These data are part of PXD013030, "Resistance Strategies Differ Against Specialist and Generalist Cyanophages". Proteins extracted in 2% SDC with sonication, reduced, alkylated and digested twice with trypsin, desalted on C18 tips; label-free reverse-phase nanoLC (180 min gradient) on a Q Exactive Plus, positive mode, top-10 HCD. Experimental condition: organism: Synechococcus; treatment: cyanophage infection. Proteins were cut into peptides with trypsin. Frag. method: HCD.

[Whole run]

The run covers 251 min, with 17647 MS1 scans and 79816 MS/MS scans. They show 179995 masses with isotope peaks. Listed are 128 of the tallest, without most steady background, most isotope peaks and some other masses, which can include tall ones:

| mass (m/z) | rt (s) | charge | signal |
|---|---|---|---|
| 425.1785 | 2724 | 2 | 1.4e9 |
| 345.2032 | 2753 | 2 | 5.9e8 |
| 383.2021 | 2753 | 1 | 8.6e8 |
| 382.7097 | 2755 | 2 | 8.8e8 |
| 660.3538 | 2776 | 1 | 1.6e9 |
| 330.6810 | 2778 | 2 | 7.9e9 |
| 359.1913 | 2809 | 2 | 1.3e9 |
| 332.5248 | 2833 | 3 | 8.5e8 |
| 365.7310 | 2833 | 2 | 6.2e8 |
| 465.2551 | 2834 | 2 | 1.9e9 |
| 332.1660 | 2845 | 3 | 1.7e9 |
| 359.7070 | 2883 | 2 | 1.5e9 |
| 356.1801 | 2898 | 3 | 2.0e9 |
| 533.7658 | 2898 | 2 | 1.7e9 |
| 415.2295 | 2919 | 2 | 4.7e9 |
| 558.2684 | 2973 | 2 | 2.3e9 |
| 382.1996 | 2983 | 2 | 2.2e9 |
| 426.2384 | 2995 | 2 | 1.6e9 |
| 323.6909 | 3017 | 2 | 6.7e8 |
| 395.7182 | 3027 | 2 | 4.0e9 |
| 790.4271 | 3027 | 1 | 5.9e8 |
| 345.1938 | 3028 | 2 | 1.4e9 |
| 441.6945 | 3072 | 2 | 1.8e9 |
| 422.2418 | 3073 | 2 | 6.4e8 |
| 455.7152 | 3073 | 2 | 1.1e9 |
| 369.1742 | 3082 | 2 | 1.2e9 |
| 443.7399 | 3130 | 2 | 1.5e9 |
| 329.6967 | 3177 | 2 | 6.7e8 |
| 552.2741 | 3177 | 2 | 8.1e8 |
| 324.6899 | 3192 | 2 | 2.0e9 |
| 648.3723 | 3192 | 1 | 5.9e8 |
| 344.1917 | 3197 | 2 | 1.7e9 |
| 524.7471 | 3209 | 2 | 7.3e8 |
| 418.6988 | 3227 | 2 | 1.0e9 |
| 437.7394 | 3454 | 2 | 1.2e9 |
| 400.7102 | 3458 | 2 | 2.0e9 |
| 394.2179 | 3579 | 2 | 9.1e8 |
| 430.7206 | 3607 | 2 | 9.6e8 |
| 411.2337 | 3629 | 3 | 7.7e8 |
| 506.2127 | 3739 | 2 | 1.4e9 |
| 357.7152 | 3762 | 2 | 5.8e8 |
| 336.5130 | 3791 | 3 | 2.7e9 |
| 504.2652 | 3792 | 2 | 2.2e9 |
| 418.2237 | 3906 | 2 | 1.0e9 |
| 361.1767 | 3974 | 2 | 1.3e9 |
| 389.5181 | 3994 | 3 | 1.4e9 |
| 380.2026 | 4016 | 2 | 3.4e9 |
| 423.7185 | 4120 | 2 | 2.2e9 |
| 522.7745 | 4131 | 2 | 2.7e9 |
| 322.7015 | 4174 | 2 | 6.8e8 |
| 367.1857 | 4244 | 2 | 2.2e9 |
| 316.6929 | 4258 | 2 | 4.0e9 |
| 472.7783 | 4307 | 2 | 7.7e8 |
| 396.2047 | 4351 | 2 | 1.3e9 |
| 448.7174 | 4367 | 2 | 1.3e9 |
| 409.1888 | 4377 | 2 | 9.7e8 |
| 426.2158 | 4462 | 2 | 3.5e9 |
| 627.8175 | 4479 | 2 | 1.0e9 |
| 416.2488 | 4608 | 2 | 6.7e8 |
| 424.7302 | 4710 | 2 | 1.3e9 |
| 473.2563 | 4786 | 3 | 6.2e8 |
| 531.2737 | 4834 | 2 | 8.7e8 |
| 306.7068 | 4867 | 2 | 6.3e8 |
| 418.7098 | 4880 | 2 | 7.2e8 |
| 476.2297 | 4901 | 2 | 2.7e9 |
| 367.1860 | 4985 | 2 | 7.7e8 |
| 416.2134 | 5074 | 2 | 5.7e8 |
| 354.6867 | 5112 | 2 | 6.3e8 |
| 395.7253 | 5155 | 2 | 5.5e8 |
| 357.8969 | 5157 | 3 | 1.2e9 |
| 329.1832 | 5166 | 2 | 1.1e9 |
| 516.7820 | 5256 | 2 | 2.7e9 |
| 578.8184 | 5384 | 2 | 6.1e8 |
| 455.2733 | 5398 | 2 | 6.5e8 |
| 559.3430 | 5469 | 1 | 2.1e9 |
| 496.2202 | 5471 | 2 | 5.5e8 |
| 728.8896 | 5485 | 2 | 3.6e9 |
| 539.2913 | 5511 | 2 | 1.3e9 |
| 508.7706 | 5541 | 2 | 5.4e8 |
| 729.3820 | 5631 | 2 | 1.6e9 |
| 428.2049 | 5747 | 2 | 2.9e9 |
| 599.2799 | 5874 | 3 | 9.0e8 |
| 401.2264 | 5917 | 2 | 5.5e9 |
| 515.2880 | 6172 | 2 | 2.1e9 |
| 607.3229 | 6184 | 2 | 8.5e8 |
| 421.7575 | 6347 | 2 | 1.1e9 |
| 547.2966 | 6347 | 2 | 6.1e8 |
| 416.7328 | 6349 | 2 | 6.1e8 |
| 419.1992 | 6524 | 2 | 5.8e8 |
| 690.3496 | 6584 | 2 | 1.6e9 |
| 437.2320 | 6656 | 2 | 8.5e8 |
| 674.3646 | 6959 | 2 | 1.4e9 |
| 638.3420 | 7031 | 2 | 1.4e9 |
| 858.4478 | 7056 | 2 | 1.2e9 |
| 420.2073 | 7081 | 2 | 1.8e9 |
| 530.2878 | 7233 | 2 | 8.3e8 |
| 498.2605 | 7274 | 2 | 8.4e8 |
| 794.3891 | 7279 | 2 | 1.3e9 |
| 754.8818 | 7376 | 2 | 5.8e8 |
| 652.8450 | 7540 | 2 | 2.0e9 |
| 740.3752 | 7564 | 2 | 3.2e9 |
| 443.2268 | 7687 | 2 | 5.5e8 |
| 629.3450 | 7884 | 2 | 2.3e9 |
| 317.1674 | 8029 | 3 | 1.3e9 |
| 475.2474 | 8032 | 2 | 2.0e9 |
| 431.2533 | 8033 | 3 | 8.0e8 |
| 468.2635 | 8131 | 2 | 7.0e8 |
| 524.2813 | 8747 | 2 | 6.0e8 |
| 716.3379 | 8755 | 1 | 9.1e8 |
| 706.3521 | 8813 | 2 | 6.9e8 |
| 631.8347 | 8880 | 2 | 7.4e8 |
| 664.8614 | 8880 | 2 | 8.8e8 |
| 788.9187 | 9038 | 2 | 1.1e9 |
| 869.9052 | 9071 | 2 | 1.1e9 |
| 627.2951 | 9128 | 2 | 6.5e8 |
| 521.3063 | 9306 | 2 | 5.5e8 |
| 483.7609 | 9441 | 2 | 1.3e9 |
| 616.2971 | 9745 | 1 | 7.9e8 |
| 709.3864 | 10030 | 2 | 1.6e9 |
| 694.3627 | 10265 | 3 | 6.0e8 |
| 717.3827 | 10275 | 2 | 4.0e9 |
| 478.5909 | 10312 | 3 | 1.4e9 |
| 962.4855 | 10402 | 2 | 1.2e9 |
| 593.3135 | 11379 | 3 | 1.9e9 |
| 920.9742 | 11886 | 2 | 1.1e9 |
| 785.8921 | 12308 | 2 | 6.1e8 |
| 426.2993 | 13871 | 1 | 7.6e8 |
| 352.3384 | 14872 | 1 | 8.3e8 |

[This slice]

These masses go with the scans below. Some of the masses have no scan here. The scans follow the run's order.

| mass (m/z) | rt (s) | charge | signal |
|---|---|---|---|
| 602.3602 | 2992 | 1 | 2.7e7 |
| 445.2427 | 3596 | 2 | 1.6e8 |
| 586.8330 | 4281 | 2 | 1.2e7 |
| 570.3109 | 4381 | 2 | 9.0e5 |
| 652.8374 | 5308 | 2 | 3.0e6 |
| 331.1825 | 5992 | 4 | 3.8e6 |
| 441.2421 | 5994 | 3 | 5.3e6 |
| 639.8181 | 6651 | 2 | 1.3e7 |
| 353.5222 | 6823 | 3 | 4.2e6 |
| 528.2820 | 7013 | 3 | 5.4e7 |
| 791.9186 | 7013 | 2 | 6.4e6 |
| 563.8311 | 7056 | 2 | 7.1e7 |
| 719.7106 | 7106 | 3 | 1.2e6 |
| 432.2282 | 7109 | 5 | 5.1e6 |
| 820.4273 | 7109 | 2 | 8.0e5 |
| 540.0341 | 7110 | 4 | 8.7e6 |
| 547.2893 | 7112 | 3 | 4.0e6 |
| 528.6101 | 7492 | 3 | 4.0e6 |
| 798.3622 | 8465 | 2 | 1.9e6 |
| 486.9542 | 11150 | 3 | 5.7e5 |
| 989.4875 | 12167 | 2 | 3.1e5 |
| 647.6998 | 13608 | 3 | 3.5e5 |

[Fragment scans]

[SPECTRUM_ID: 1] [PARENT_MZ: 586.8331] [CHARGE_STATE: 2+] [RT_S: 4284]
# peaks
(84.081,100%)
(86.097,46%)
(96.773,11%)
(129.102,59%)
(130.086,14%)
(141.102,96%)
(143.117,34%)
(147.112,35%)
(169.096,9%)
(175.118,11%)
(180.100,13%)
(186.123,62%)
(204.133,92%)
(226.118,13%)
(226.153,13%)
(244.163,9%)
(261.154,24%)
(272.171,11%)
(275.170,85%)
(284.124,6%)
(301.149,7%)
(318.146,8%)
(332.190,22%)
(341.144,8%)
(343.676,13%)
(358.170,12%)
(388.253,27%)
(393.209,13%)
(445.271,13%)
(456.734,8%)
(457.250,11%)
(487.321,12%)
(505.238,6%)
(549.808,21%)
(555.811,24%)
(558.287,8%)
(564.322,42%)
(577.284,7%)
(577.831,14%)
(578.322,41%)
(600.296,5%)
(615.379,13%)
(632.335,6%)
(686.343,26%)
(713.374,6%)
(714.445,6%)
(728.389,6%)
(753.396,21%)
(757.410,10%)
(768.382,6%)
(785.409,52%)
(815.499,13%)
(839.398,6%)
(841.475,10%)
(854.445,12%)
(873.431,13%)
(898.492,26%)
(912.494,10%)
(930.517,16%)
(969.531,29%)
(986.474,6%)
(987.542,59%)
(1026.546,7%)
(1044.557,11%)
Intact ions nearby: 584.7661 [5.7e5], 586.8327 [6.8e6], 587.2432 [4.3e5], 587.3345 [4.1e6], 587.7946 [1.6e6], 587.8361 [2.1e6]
Rank 1: K[Carbamidomethyl]GDTVQVIAGK [possible]; [Carbamidomethyl]-KGDTVQVIAGK [unlikely]
Same sequence; the site is what is uncertain.
Annotated peaks for the first candidate: imm(K-NH3) = 84.081, y2 = 204.133, y3 = 275.170, y2-H2O = 186.123, y10 = 987.542, y1-H2O = 129.102, b7 = 785.409, imm(L/I) = 86.097, prec-NH3(2+) = 578.322, y1 = 147.112, b9 = 969.531, y4 = 388.253, b6 = 686.343, b8 = 898.492, y9 = 930.517, y1-NH3 = 130.086, prec-H2O(2+) = 577.831, b6(2+) = 343.676, b7(2+) = 393.209, y8 = 815.499, b2-NH3 = 226.118, y6 = 615.379, b3 = 358.170, y5 = 487.321, y9-NH3(2+) = 457.250, y5(2+) = 244.163, b5 = 558.287, b3-NH3 = 341.144, b10 = 1026.546, y7 = 714.445, b7-NH3 = 768.382

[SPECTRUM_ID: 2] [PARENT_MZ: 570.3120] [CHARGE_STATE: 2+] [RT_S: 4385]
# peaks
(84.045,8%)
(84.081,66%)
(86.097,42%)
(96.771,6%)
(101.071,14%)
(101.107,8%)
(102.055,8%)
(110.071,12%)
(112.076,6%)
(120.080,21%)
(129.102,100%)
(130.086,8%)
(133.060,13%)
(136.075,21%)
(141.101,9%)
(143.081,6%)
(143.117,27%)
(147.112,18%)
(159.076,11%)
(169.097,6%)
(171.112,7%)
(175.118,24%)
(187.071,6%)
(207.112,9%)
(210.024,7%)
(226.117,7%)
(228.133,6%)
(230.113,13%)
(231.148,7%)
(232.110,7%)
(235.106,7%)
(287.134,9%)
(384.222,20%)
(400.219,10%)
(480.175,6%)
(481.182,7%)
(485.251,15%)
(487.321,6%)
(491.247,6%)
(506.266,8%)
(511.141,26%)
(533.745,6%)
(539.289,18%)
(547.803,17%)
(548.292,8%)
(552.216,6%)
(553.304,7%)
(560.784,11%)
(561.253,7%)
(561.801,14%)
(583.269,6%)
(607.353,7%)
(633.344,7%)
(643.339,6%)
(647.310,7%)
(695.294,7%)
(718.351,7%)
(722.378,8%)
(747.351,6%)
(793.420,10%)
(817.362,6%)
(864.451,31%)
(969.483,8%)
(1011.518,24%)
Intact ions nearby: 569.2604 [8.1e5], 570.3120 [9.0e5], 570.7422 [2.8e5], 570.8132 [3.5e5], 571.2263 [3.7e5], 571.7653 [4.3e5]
Rank 1: unassigned

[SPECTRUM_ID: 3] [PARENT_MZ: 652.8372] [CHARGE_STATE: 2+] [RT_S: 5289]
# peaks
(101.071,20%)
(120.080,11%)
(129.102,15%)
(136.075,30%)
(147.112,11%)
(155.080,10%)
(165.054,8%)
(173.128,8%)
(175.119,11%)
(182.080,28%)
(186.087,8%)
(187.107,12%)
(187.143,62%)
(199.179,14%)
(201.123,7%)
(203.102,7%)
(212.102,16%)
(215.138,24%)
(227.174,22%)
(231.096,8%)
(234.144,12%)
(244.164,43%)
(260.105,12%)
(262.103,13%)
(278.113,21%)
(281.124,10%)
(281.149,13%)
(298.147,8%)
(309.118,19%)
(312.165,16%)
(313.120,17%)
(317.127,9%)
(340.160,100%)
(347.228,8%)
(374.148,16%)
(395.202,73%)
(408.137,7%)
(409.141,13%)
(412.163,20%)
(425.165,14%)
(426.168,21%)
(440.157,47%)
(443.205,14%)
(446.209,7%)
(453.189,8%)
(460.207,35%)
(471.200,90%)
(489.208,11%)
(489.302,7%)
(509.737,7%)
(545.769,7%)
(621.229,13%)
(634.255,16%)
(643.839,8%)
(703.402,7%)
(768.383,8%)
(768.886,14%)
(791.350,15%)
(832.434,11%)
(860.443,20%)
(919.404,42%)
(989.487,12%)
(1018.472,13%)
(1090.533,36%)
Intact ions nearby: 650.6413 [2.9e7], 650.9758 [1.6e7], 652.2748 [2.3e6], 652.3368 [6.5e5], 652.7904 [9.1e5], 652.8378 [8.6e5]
Rank 1: TLTEDQQAALSK [probable]
Annotated peaks: a2 = 187.143, y10 = 1090.533, b2 = 215.138, imm(Q) = 101.071, y8 = 860.443, y1-H2O = 129.102, y2 = 234.144, y9 = 989.487, y1 = 147.112, y3 = 347.228, y5 = 489.302, y10(2+) = 545.769

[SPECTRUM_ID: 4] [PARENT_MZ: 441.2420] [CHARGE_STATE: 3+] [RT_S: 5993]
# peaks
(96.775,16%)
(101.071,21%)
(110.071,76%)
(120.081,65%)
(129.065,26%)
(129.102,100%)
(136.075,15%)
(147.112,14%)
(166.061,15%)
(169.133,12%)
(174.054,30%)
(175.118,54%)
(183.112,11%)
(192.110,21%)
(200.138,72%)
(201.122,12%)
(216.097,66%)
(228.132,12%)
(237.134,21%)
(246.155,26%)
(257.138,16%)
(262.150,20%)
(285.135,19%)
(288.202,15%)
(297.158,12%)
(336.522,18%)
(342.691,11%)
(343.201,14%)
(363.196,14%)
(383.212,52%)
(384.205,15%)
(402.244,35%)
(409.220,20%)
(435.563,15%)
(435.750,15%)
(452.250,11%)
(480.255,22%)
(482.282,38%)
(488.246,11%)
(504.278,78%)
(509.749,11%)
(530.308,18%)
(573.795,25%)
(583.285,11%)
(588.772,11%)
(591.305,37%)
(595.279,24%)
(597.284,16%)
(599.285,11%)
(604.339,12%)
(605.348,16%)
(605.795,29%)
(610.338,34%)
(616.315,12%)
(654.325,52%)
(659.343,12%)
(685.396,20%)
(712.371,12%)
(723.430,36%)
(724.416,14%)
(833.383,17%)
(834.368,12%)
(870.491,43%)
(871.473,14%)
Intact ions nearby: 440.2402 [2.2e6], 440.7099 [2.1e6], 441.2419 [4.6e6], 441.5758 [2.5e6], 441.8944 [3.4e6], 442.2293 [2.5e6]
Rank 1: TNVHFLQVHAR [confident]
Annotated peaks: y8(2+) = 504.278, imm(H) = 110.071, b2 = 216.097, imm(F) = 120.081, y1 = 175.118, y3 = 383.212, y7 = 870.491, y4 = 482.282, y6 = 723.430, y5 = 610.338, y2 = 246.155, imm(Q) = 101.071, y3(2+) = 192.110, y8(3+) = 336.522, prec-NH3(3+) = 435.563, y7(2+) = 435.750, b6 = 712.371, b3-H2O = 297.158, b5 = 599.285

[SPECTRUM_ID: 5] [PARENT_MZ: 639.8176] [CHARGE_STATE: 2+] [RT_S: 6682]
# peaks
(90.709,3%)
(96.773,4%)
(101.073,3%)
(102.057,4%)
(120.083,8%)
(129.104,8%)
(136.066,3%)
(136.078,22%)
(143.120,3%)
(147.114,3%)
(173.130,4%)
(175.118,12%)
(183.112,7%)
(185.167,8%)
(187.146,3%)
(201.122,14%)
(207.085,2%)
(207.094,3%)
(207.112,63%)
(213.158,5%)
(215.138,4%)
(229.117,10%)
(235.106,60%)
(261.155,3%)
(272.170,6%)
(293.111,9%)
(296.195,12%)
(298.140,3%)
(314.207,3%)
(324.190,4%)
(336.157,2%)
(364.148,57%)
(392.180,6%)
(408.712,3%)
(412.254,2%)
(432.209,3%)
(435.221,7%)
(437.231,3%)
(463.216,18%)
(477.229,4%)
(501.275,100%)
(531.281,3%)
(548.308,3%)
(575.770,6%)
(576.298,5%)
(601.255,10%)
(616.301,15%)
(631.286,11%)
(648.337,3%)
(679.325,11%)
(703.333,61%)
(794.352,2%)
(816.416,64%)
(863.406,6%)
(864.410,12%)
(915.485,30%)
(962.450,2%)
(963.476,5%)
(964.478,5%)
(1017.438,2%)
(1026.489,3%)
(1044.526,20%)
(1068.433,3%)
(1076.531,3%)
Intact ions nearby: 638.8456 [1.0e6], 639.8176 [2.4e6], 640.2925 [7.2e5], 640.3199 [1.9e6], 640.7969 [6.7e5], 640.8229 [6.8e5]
Rank 1: AYEVLSDPQTR [confident]
Annotated peaks: y4 = 501.275, y7 = 816.416, a2 = 207.112, y6 = 703.333, b2 = 235.106, b3 = 364.148, y8 = 915.485, y9 = 1044.526, b4 = 463.216, y5 = 616.301, int. LS = 201.122, y1 = 175.118, int. EV = 229.117, int. YE = 293.111, int. LS-H2O = 183.112, a4 = 435.221, int. YEV = 392.180, int. VL = 213.158, b5 = 576.298, y7(2+) = 408.712, a5 = 548.308, a3 = 336.157

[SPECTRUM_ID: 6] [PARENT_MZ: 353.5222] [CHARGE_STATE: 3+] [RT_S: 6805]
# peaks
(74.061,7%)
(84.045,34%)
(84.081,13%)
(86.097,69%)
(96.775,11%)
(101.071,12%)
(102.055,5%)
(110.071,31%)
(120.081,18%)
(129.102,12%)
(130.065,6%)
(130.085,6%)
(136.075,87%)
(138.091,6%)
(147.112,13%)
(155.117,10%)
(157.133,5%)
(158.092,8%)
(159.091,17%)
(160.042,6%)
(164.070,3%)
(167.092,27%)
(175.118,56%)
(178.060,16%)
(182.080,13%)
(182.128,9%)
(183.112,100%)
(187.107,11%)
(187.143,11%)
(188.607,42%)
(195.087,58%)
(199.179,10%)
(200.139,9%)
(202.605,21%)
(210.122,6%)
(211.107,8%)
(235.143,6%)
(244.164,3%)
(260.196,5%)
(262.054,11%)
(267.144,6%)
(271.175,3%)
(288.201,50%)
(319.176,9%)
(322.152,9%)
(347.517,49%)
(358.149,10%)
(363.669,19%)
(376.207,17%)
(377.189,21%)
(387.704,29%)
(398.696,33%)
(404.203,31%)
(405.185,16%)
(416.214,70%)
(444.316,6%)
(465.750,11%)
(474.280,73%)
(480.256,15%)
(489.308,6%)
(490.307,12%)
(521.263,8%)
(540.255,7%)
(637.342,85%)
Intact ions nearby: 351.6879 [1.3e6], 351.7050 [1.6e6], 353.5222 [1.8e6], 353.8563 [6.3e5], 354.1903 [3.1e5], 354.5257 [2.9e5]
Rank 1: QVGHYWLR [confident]
Annotated peaks: imm(Y) = 136.075, y4 = 637.342, y3 = 474.280, y6(2+) = 416.214, imm(L/I) = 86.097, int. GH = 195.087, y1 = 175.118, y2 = 288.201, prec-H2O(3+) = 347.517, imm(Q-NH3) = 84.045, imm(H) = 110.071, b4-H2O = 404.203, y5(2+) = 387.704, int. GH-CO = 167.092, b4-H2O(2+) = 202.605, imm(W) = 159.091, b4-NH3 = 405.185, a1 = 101.071, y7(2+) = 465.750, int. GHY = 358.149, a2 = 200.139, y4(2+) = 319.176, y1-NH3 = 158.092, b2-NH3 = 211.107, b2-H2O = 210.122, b3-H2O = 267.144, y2-NH3 = 271.175

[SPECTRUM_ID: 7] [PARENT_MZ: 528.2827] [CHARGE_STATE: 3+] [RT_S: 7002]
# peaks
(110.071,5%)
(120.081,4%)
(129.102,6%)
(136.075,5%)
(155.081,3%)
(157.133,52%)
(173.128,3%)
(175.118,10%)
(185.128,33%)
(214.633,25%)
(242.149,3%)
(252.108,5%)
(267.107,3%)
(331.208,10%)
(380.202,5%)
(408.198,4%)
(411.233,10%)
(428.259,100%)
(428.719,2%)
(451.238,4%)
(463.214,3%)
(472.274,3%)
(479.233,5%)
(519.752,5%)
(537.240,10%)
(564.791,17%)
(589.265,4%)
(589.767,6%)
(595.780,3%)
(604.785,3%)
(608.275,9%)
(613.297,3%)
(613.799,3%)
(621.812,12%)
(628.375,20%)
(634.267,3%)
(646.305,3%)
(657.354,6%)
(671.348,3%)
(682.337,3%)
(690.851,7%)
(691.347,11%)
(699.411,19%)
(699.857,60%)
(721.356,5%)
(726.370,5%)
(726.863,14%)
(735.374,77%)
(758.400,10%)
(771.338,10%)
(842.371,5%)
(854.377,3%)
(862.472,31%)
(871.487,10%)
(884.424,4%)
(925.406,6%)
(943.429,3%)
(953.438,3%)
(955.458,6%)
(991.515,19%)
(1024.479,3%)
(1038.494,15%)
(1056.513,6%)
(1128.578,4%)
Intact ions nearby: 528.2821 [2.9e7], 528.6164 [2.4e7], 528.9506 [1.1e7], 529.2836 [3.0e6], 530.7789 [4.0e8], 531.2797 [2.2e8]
Rank 1: IAGVNHEYATVPGVR [confident]
Annotated peaks: y4 = 428.259, y14(2+) = 735.374, y13(2+) = 699.857, a2 = 157.133, b2 = 185.128, y8 = 862.472, y4(2+) = 214.633, y6 = 628.375, y7 = 699.411, y9 = 991.515, y10(2+) = 564.791, b10-H2O = 1038.494, y14-NH3(2+) = 726.863, y11(2+) = 621.812, y13-NH3(2+) = 691.347, y1 = 175.118, y4-NH3 = 411.233, y3 = 331.208, y13-H2O(2+) = 690.851, b10 = 1056.513, b9 = 955.458, y14-H2O(2+) = 726.370, b10-H2O(2+) = 519.752, imm(Y) = 136.075, b7 = 721.356, int. NH = 252.108, imm(H) = 110.071, b8 = 884.424, y10 = 1128.578, int. GVNH = 408.198, y11-NH3(2+) isotope = 613.799, y12(2+) = 671.348, y11-NH3(2+) = 613.297, b3 = 242.149, int. HE = 267.107, int. PG = 155.081

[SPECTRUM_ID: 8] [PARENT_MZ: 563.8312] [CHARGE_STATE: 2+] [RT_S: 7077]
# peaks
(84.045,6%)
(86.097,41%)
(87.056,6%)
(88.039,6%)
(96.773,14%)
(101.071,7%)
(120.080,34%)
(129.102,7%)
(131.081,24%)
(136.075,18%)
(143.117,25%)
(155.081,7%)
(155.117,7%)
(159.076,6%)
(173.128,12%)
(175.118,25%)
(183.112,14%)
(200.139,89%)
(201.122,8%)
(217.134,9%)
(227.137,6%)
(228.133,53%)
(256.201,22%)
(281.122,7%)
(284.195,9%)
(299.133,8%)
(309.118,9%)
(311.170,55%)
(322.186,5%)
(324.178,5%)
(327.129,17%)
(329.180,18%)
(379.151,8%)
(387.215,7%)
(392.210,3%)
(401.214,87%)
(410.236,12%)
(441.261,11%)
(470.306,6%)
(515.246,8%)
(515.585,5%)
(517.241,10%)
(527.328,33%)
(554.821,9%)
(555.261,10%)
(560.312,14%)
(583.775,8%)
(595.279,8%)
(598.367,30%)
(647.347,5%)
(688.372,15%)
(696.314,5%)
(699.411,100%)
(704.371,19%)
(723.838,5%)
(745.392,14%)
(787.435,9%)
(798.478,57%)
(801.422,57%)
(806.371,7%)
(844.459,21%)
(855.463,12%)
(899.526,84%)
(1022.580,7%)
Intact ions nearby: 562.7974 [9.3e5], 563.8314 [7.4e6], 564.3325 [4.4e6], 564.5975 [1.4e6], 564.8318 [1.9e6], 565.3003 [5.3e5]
Rank 1: NLTVTAGPVVR [confident]
Annotated peaks: y7 = 699.411, a2 = 200.139, y9 = 899.526, y8 = 798.478, b3-H2O = 311.170, b2 = 228.133, imm(L/I) = 86.097, y5 = 527.328, y6 = 598.367, y1 = 175.118, b3 = 329.180, int. TV-H2O = 183.112, int. TV-CO = 173.128, b4-H2O = 410.236, y9-H2O(2+) = 441.261, prec-H2O(2+) = 554.821, int. TV = 201.122, int. GP = 155.081, y4 = 470.306, a1 = 87.056

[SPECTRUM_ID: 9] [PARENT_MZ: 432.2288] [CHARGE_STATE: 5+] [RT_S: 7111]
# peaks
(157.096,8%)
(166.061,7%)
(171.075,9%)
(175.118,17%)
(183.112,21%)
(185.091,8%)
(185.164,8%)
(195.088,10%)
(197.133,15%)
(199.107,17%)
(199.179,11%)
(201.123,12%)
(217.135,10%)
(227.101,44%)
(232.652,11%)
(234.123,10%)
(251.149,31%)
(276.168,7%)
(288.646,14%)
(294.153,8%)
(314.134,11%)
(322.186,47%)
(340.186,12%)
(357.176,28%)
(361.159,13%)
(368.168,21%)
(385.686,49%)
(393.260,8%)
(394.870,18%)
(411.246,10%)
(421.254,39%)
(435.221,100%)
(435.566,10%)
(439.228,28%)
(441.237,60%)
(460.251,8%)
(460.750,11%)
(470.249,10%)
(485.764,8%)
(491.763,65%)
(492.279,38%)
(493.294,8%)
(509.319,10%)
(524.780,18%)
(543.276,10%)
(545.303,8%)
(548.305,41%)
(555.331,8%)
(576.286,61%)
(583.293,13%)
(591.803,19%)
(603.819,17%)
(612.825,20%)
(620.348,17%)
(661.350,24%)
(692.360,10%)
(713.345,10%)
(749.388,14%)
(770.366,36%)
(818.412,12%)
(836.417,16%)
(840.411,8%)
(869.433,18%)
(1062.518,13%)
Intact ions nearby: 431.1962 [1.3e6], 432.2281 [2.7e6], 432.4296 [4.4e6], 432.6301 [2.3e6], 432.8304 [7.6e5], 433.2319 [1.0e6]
Rank 1: IHAVAQESPELLVGHHYTR [confident]
Annotated peaks: y7(2+) = 435.221, y8(2+) = 491.763, y4 = 576.286, y11(3+) = 441.237, y6(2+) = 385.686, b3 = 322.186, int. PE = 227.101, y9(2+) = 548.305, b4 = 421.254, y6 = 770.366, b2 = 251.149, y5(2+) = 357.176, y3 = 439.228, y11(2+) = 661.350, y10(2+) = 612.825, y7 = 869.433, int. PE-CO = 199.107, y10-H2O(2+) = 603.819, y1 = 175.118, b6 = 620.348, b8 = 836.417, y4(2+) = 288.646, b7 = 749.388, b10 = 1062.518, int. PEL = 340.186, b8-H2O = 818.412, int. ESP = 314.134, y12(3+) = 470.249, int. GH = 195.088, y5 = 713.345, a4 = 393.260, int. VGH = 294.153, int. VG = 157.096, int. SP = 185.091, y2 = 276.168

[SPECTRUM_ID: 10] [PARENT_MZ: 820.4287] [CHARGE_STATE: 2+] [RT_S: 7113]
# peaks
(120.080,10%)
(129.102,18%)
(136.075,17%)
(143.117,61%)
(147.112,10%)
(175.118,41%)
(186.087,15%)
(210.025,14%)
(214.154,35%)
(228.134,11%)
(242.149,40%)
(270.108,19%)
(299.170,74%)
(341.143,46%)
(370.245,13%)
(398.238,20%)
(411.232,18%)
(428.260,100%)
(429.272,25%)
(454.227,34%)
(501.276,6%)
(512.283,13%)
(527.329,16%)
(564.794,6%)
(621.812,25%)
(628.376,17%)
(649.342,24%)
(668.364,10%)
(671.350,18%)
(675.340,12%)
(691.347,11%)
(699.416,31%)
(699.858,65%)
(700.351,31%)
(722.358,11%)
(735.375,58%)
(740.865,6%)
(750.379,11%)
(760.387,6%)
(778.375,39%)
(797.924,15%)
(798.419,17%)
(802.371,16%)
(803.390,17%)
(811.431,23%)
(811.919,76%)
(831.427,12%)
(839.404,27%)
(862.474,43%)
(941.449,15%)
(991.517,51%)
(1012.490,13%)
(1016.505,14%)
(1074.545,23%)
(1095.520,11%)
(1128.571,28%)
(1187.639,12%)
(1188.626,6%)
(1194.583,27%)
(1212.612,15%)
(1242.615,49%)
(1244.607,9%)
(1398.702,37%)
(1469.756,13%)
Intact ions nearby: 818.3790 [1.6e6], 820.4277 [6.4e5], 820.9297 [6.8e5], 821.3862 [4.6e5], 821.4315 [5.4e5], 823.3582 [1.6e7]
Relative to scan 7, this peptide measures about 57.02 Da heavier. Shared peaks include scan 7's y8, y9, y10, y10(2+), y11(2+), y12(2+), y13(2+) and y14(2+). Moved by the same mass: scan 7's b2 to 242.149, b3 to 299.170, b7 to 778.375, b8 to 941.449, b9 to 1012.490.
Rank 1: [Carbamidomethyl]-IAGVNHEYATVPGVR [probable]
Annotated peaks: y4 = 428.260, prec-NH3(2+) = 811.919, b3 = 299.170, y13(2+) = 699.858, a1 = 143.117, y14(2+) = 735.375, y9 = 991.517, y11 = 1242.615, y8 = 862.474, y1 = 175.118, b2 = 242.149, b7 = 778.375, y13 = 1398.702, a2 = 214.154, y7 = 699.416, y10 = 1128.571, b11-H2O = 1194.583, y11(2+) = 621.812, b6 = 649.342, prec-H2O(2+) = 811.431, b4 = 398.238, y4-NH3 = 411.232, y12(2+) = 671.350, imm(Y) = 136.075, y6 = 628.376, y5 = 527.329, b11 = 1212.612, b8 = 941.449, b9 = 1012.490, a4 = 370.245, b5 = 512.283, y14 = 1469.756, b10-H2O = 1095.520, int. AGV = 228.134, y13-NH3(2+) = 691.347, y10(2+) = 564.794

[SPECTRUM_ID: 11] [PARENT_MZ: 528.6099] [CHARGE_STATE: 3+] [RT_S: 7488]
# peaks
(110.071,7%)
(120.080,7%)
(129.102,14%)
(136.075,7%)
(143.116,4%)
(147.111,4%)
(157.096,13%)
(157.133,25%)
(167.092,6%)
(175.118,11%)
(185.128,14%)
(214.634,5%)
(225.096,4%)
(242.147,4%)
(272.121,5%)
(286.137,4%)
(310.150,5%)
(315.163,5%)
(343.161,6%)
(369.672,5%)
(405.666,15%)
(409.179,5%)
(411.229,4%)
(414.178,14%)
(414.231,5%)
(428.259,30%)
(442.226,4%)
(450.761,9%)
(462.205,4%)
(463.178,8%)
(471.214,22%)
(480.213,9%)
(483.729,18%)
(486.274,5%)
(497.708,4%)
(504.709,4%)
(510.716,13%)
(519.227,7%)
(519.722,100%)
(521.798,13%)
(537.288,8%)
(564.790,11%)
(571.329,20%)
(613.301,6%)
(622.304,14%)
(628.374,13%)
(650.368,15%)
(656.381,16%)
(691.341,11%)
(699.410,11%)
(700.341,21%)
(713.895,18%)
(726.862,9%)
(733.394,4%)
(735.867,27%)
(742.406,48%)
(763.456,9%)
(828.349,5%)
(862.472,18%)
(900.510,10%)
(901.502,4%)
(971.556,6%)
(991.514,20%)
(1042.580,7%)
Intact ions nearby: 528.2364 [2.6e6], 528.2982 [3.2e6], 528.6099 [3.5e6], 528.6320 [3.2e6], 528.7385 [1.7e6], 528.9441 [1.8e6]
Against scan 7, this peptide measures about 0.98 Da heavier. Recurring here: scan 7's y1, y4, y4(2+), y6, y7, y8, y9 and y10(2+). Shifted by that mass, divided by the ion's charge: scan 7's y11(2+) to 622.304, y13(2+) to 700.341, y14(2+) to 735.867.
Rank 1: IAGVN[Deamidated]HEYATVPGVR [confident]
Annotated peaks: y4 = 428.259, y14(2+) = 735.867, a2 = 157.133, y13(2+) = 700.341, y9 = 991.514, y8 = 862.472, b2 = 185.128, y11(2+) = 622.304, y6 = 628.374, y7 = 699.410, y1 = 175.118, y13-H2O(2+) = 691.341, y10(2+) = 564.790, y14-H2O(2+) = 726.862, imm(H) = 110.071, imm(Y) = 136.075, y11-H2O(2+) = 613.301, int. AGVN[Deamidated] = 343.161, y4(2+) = 214.634, int. GVN[Deamidated]H = 409.179, int. GVN[Deamidated] = 272.121, b3 = 242.147, y4-NH3 = 411.229

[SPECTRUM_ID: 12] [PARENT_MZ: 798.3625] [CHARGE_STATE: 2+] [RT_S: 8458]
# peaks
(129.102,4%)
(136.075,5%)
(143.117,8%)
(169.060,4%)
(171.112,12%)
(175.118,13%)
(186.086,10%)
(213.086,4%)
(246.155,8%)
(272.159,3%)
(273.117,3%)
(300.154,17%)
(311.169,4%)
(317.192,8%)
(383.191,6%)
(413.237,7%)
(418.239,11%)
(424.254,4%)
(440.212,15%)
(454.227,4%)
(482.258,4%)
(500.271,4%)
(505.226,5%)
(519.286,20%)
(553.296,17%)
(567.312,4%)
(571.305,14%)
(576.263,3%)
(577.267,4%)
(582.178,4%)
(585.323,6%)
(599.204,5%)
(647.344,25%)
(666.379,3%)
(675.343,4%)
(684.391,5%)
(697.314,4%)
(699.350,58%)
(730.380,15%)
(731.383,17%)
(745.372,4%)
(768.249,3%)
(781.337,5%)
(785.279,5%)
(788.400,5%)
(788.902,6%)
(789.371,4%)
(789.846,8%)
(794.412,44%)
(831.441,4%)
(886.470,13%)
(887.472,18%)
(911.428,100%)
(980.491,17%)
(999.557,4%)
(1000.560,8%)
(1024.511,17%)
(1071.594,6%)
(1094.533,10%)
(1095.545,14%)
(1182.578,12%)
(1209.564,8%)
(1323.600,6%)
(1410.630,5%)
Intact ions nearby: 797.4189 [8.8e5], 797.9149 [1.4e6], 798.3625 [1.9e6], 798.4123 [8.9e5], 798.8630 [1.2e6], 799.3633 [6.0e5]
Rank 1: ANSNDNWFQTTAAR [confident]
Annotated peaks: y7 = 794.412, y6 = 647.344, y5 = 519.286, y8 = 980.491, y1 = 175.118, y4 = 418.239, y9 = 1094.533, b2 = 186.086, y3 = 317.192, prec-NH3(2+) = 789.846, y10 = 1209.564, y2 = 246.155, y11 = 1323.600, b7-NH3 = 785.279, b6-NH3 = 599.204, y12 = 1410.630, b2-NH3 = 169.060, b3 = 273.117

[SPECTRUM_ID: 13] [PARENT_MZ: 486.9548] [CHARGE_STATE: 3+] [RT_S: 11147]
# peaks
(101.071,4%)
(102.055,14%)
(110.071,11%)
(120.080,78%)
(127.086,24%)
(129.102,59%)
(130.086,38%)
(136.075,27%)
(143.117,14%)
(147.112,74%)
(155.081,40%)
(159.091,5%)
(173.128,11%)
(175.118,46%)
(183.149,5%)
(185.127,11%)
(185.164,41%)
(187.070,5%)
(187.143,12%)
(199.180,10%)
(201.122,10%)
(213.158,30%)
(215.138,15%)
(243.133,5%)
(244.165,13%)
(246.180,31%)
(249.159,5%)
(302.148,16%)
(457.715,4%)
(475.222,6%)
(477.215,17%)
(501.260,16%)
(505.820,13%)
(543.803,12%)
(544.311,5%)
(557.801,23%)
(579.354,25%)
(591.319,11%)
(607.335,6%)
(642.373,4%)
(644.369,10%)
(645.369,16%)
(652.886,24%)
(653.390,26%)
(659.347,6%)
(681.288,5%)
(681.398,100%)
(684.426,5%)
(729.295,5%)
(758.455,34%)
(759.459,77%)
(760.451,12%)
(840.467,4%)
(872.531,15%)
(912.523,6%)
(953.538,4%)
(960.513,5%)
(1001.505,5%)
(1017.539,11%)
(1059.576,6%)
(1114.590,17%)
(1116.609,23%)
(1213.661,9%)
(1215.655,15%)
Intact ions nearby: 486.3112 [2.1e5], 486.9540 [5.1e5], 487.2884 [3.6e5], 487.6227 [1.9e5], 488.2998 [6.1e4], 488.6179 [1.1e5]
Rank 1: PGFFGIRPELVVK [confident]
Annotated peaks: y12(2+) = 681.398, imm(F) = 120.080, y1 = 147.112, y1-H2O = 129.102, int. LV-CO = 185.164, b2 = 155.081, y1-NH3 = 130.086, y2 = 246.180, int. LV = 213.158, y11(2+) isotope = 653.390, y10(2+) = 579.354, y11(2+) = 652.886, a2 = 127.086, b10(2+) = 557.801, b10 = 1114.590, b3 = 302.148, b9(2+) = 501.260, int. EL-CO = 215.138, imm(E) = 102.055, y9(2+) = 505.820, y3(2+) = 173.128, y11-NH3(2+) = 644.369, b11 = 1213.661, b11(2+) = 607.335, y6 = 684.426, int. EL = 243.133, b9 = 1001.505

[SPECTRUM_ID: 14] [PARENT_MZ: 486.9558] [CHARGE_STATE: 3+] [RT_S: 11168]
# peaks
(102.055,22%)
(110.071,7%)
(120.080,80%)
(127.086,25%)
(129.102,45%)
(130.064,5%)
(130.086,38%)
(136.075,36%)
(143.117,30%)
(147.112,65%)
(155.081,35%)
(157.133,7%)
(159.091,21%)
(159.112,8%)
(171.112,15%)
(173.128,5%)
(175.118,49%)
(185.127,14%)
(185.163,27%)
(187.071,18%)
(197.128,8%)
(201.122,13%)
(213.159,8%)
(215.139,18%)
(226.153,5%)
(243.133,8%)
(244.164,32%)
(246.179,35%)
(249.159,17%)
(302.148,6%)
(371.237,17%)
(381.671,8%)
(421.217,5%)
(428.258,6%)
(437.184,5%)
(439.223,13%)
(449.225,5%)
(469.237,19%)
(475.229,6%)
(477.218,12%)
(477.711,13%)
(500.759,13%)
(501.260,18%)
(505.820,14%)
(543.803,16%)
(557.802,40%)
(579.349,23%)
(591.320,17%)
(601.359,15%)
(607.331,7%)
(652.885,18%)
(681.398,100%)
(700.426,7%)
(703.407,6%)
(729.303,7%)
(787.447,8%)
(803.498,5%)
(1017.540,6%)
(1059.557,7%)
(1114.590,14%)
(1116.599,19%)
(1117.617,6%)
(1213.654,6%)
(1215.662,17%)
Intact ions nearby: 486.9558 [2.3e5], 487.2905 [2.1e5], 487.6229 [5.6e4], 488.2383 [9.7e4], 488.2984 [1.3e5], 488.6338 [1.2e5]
The same precursor as scan 13 and at about the same time. Shared peaks include that scan's b11(2+), y1, y2, y3(2+), y9(2+), y10(2+), y11(2+) and y12(2+).
Rank 1: PGFFGIRPELVVK [confident]
Annotated peaks: y12(2+) = 681.398, imm(F) = 120.080, y1 = 147.112, y1-H2O = 129.102, b10(2+) = 557.802, y1-NH3 = 130.086, b2 = 155.081, y2 = 246.179, int. GI-CO = 143.117, int. LV-CO = 185.163, a2 = 127.086, y10(2+) = 579.349, imm(E) = 102.055, y11(2+) = 652.885, int. EL-CO = 215.139, b9(2+) = 501.260, int. GI = 171.112, y9(2+) = 505.820, b10 = 1114.590, int. LV = 213.159, int. EL = 243.133, b11(2+) = 607.331, b11 = 1213.654, b3 = 302.148, a4 = 421.217, b4 = 449.225, y3(2+) = 173.128

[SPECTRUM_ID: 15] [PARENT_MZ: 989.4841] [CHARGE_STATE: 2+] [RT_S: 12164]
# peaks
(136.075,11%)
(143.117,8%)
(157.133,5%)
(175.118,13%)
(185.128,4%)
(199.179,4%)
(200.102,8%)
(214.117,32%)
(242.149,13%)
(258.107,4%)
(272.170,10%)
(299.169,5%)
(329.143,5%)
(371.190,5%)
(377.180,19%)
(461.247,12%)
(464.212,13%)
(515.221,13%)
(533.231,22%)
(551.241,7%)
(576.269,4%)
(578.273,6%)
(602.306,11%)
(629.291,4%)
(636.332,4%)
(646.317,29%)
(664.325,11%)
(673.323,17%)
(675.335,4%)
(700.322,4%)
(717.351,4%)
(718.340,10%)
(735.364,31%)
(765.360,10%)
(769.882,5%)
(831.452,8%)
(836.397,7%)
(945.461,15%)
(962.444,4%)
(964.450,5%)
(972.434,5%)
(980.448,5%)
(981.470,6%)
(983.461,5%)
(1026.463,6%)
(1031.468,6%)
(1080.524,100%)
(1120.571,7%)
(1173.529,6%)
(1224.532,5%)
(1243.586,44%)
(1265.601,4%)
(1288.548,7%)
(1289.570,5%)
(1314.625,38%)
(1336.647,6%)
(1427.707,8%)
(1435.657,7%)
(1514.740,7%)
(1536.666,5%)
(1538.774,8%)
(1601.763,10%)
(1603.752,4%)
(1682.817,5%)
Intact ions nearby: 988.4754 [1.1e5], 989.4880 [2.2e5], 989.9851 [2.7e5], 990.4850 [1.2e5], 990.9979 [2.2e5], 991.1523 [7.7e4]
Rank 1: [Carbamidomethyl]-VGYSSLAYPFAYGC[Carbamidomethyl]IPR [likely]
Annotated peaks: y9 = 1080.524, y10 = 1243.586, y11 = 1314.625, b2 = 214.117, b7 = 735.364, b6-H2O = 646.317, b5-H2O = 533.231, b3 = 377.180, y1 = 175.118, b4 = 464.212, imm(Y) = 136.075, b6 = 664.325, y5 = 602.306, y14 = 1601.763, y2 = 272.170, y12 = 1427.707, y7 = 836.397, y13 = 1514.740, b5 = 551.241, int. LA-CO = 157.133, int. LA = 185.128, a6 = 636.332, b7-H2O = 717.351

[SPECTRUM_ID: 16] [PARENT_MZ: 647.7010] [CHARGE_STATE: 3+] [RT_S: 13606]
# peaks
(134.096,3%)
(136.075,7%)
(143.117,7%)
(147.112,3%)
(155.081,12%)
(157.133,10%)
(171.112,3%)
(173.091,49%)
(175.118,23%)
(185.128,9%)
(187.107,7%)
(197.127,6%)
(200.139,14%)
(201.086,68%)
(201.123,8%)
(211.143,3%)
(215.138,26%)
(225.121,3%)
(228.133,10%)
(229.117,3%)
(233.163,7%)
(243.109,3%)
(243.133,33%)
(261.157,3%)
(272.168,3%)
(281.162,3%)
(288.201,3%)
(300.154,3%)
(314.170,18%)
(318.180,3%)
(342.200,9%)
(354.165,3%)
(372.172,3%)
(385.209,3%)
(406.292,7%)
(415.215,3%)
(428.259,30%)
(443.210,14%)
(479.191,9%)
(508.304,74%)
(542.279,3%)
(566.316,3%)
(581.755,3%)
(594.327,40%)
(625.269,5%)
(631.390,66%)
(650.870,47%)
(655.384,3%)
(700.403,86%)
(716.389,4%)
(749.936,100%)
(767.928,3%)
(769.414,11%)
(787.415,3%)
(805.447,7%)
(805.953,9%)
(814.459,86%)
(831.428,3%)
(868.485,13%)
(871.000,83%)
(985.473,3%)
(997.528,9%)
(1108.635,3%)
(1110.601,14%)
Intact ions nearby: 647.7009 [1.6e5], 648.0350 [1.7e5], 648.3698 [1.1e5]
Rank 1: AELEVVLGDIRDPLFVR [confident]
Annotated peaks: y13(2+) = 749.936, y12(2+) = 700.403, y14(2+) = 814.459, y15(2+) = 871.000, y8(2+) = 508.304, b2 = 201.086, y5 = 631.390, a2 = 173.091, y11(2+) = 650.870, y10(2+) = 594.327, int. EL = 243.133, int. EL-CO = 215.138, y1 = 175.118, b3 = 314.170, b4 = 443.210, y14-H2O(2+) isotope = 805.953, int. LEV = 342.200, int. EV-CO = 201.123, y14-H2O(2+) = 805.447, int. LG-CO = 143.117, int. LF-CO = 233.163, int. VLGD = 385.209, int. PL = 211.143, int. LF = 261.157, a4 = 415.215, int. EV = 229.117, b5 = 542.279, int. ELE = 372.172, int. EL-H2O = 225.121, int. ELE-H2O = 354.165, int. LG = 171.112

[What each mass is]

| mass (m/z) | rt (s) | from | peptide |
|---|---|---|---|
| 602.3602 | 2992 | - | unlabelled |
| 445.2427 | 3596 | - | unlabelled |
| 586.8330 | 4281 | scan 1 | K[Carbamidomethyl]GDTVQVIAGK (uncertain) |
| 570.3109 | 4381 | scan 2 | unlabelled |
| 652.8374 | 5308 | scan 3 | TLTEDQQAALSK |
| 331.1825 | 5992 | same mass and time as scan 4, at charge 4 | TNVHFLQVHAR |
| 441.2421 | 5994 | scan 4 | TNVHFLQVHAR |
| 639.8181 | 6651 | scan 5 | AYEVLSDPQTR |
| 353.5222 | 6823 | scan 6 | QVGHYWLR |
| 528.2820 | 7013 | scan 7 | IAGVNHEYATVPGVR |
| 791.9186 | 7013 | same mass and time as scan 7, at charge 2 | IAGVNHEYATVPGVR |
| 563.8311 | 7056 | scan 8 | NLTVTAGPVVR |
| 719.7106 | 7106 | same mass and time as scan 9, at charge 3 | IHAVAQESPELLVGHHYTR |
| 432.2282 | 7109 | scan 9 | IHAVAQESPELLVGHHYTR |
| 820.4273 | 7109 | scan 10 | [Carbamidomethyl]-IAGVNHEYATVPGVR |
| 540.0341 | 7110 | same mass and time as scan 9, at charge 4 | IHAVAQESPELLVGHHYTR |
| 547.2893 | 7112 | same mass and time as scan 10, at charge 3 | [Carbamidomethyl]-IAGVNHEYATVPGVR |
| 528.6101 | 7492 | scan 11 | IAGVN[Deamidated]HEYATVPGVR |
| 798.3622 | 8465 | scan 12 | ANSNDNWFQTTAAR |
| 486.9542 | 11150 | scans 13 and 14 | PGFFGIRPELVVK |
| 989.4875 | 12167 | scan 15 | [Carbamidomethyl]-VGYSSLAYPFAYGC[Carbamidomethyl]IPR (uncertain) |
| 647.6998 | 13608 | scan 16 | AELEVVLGDIRDPLFVR |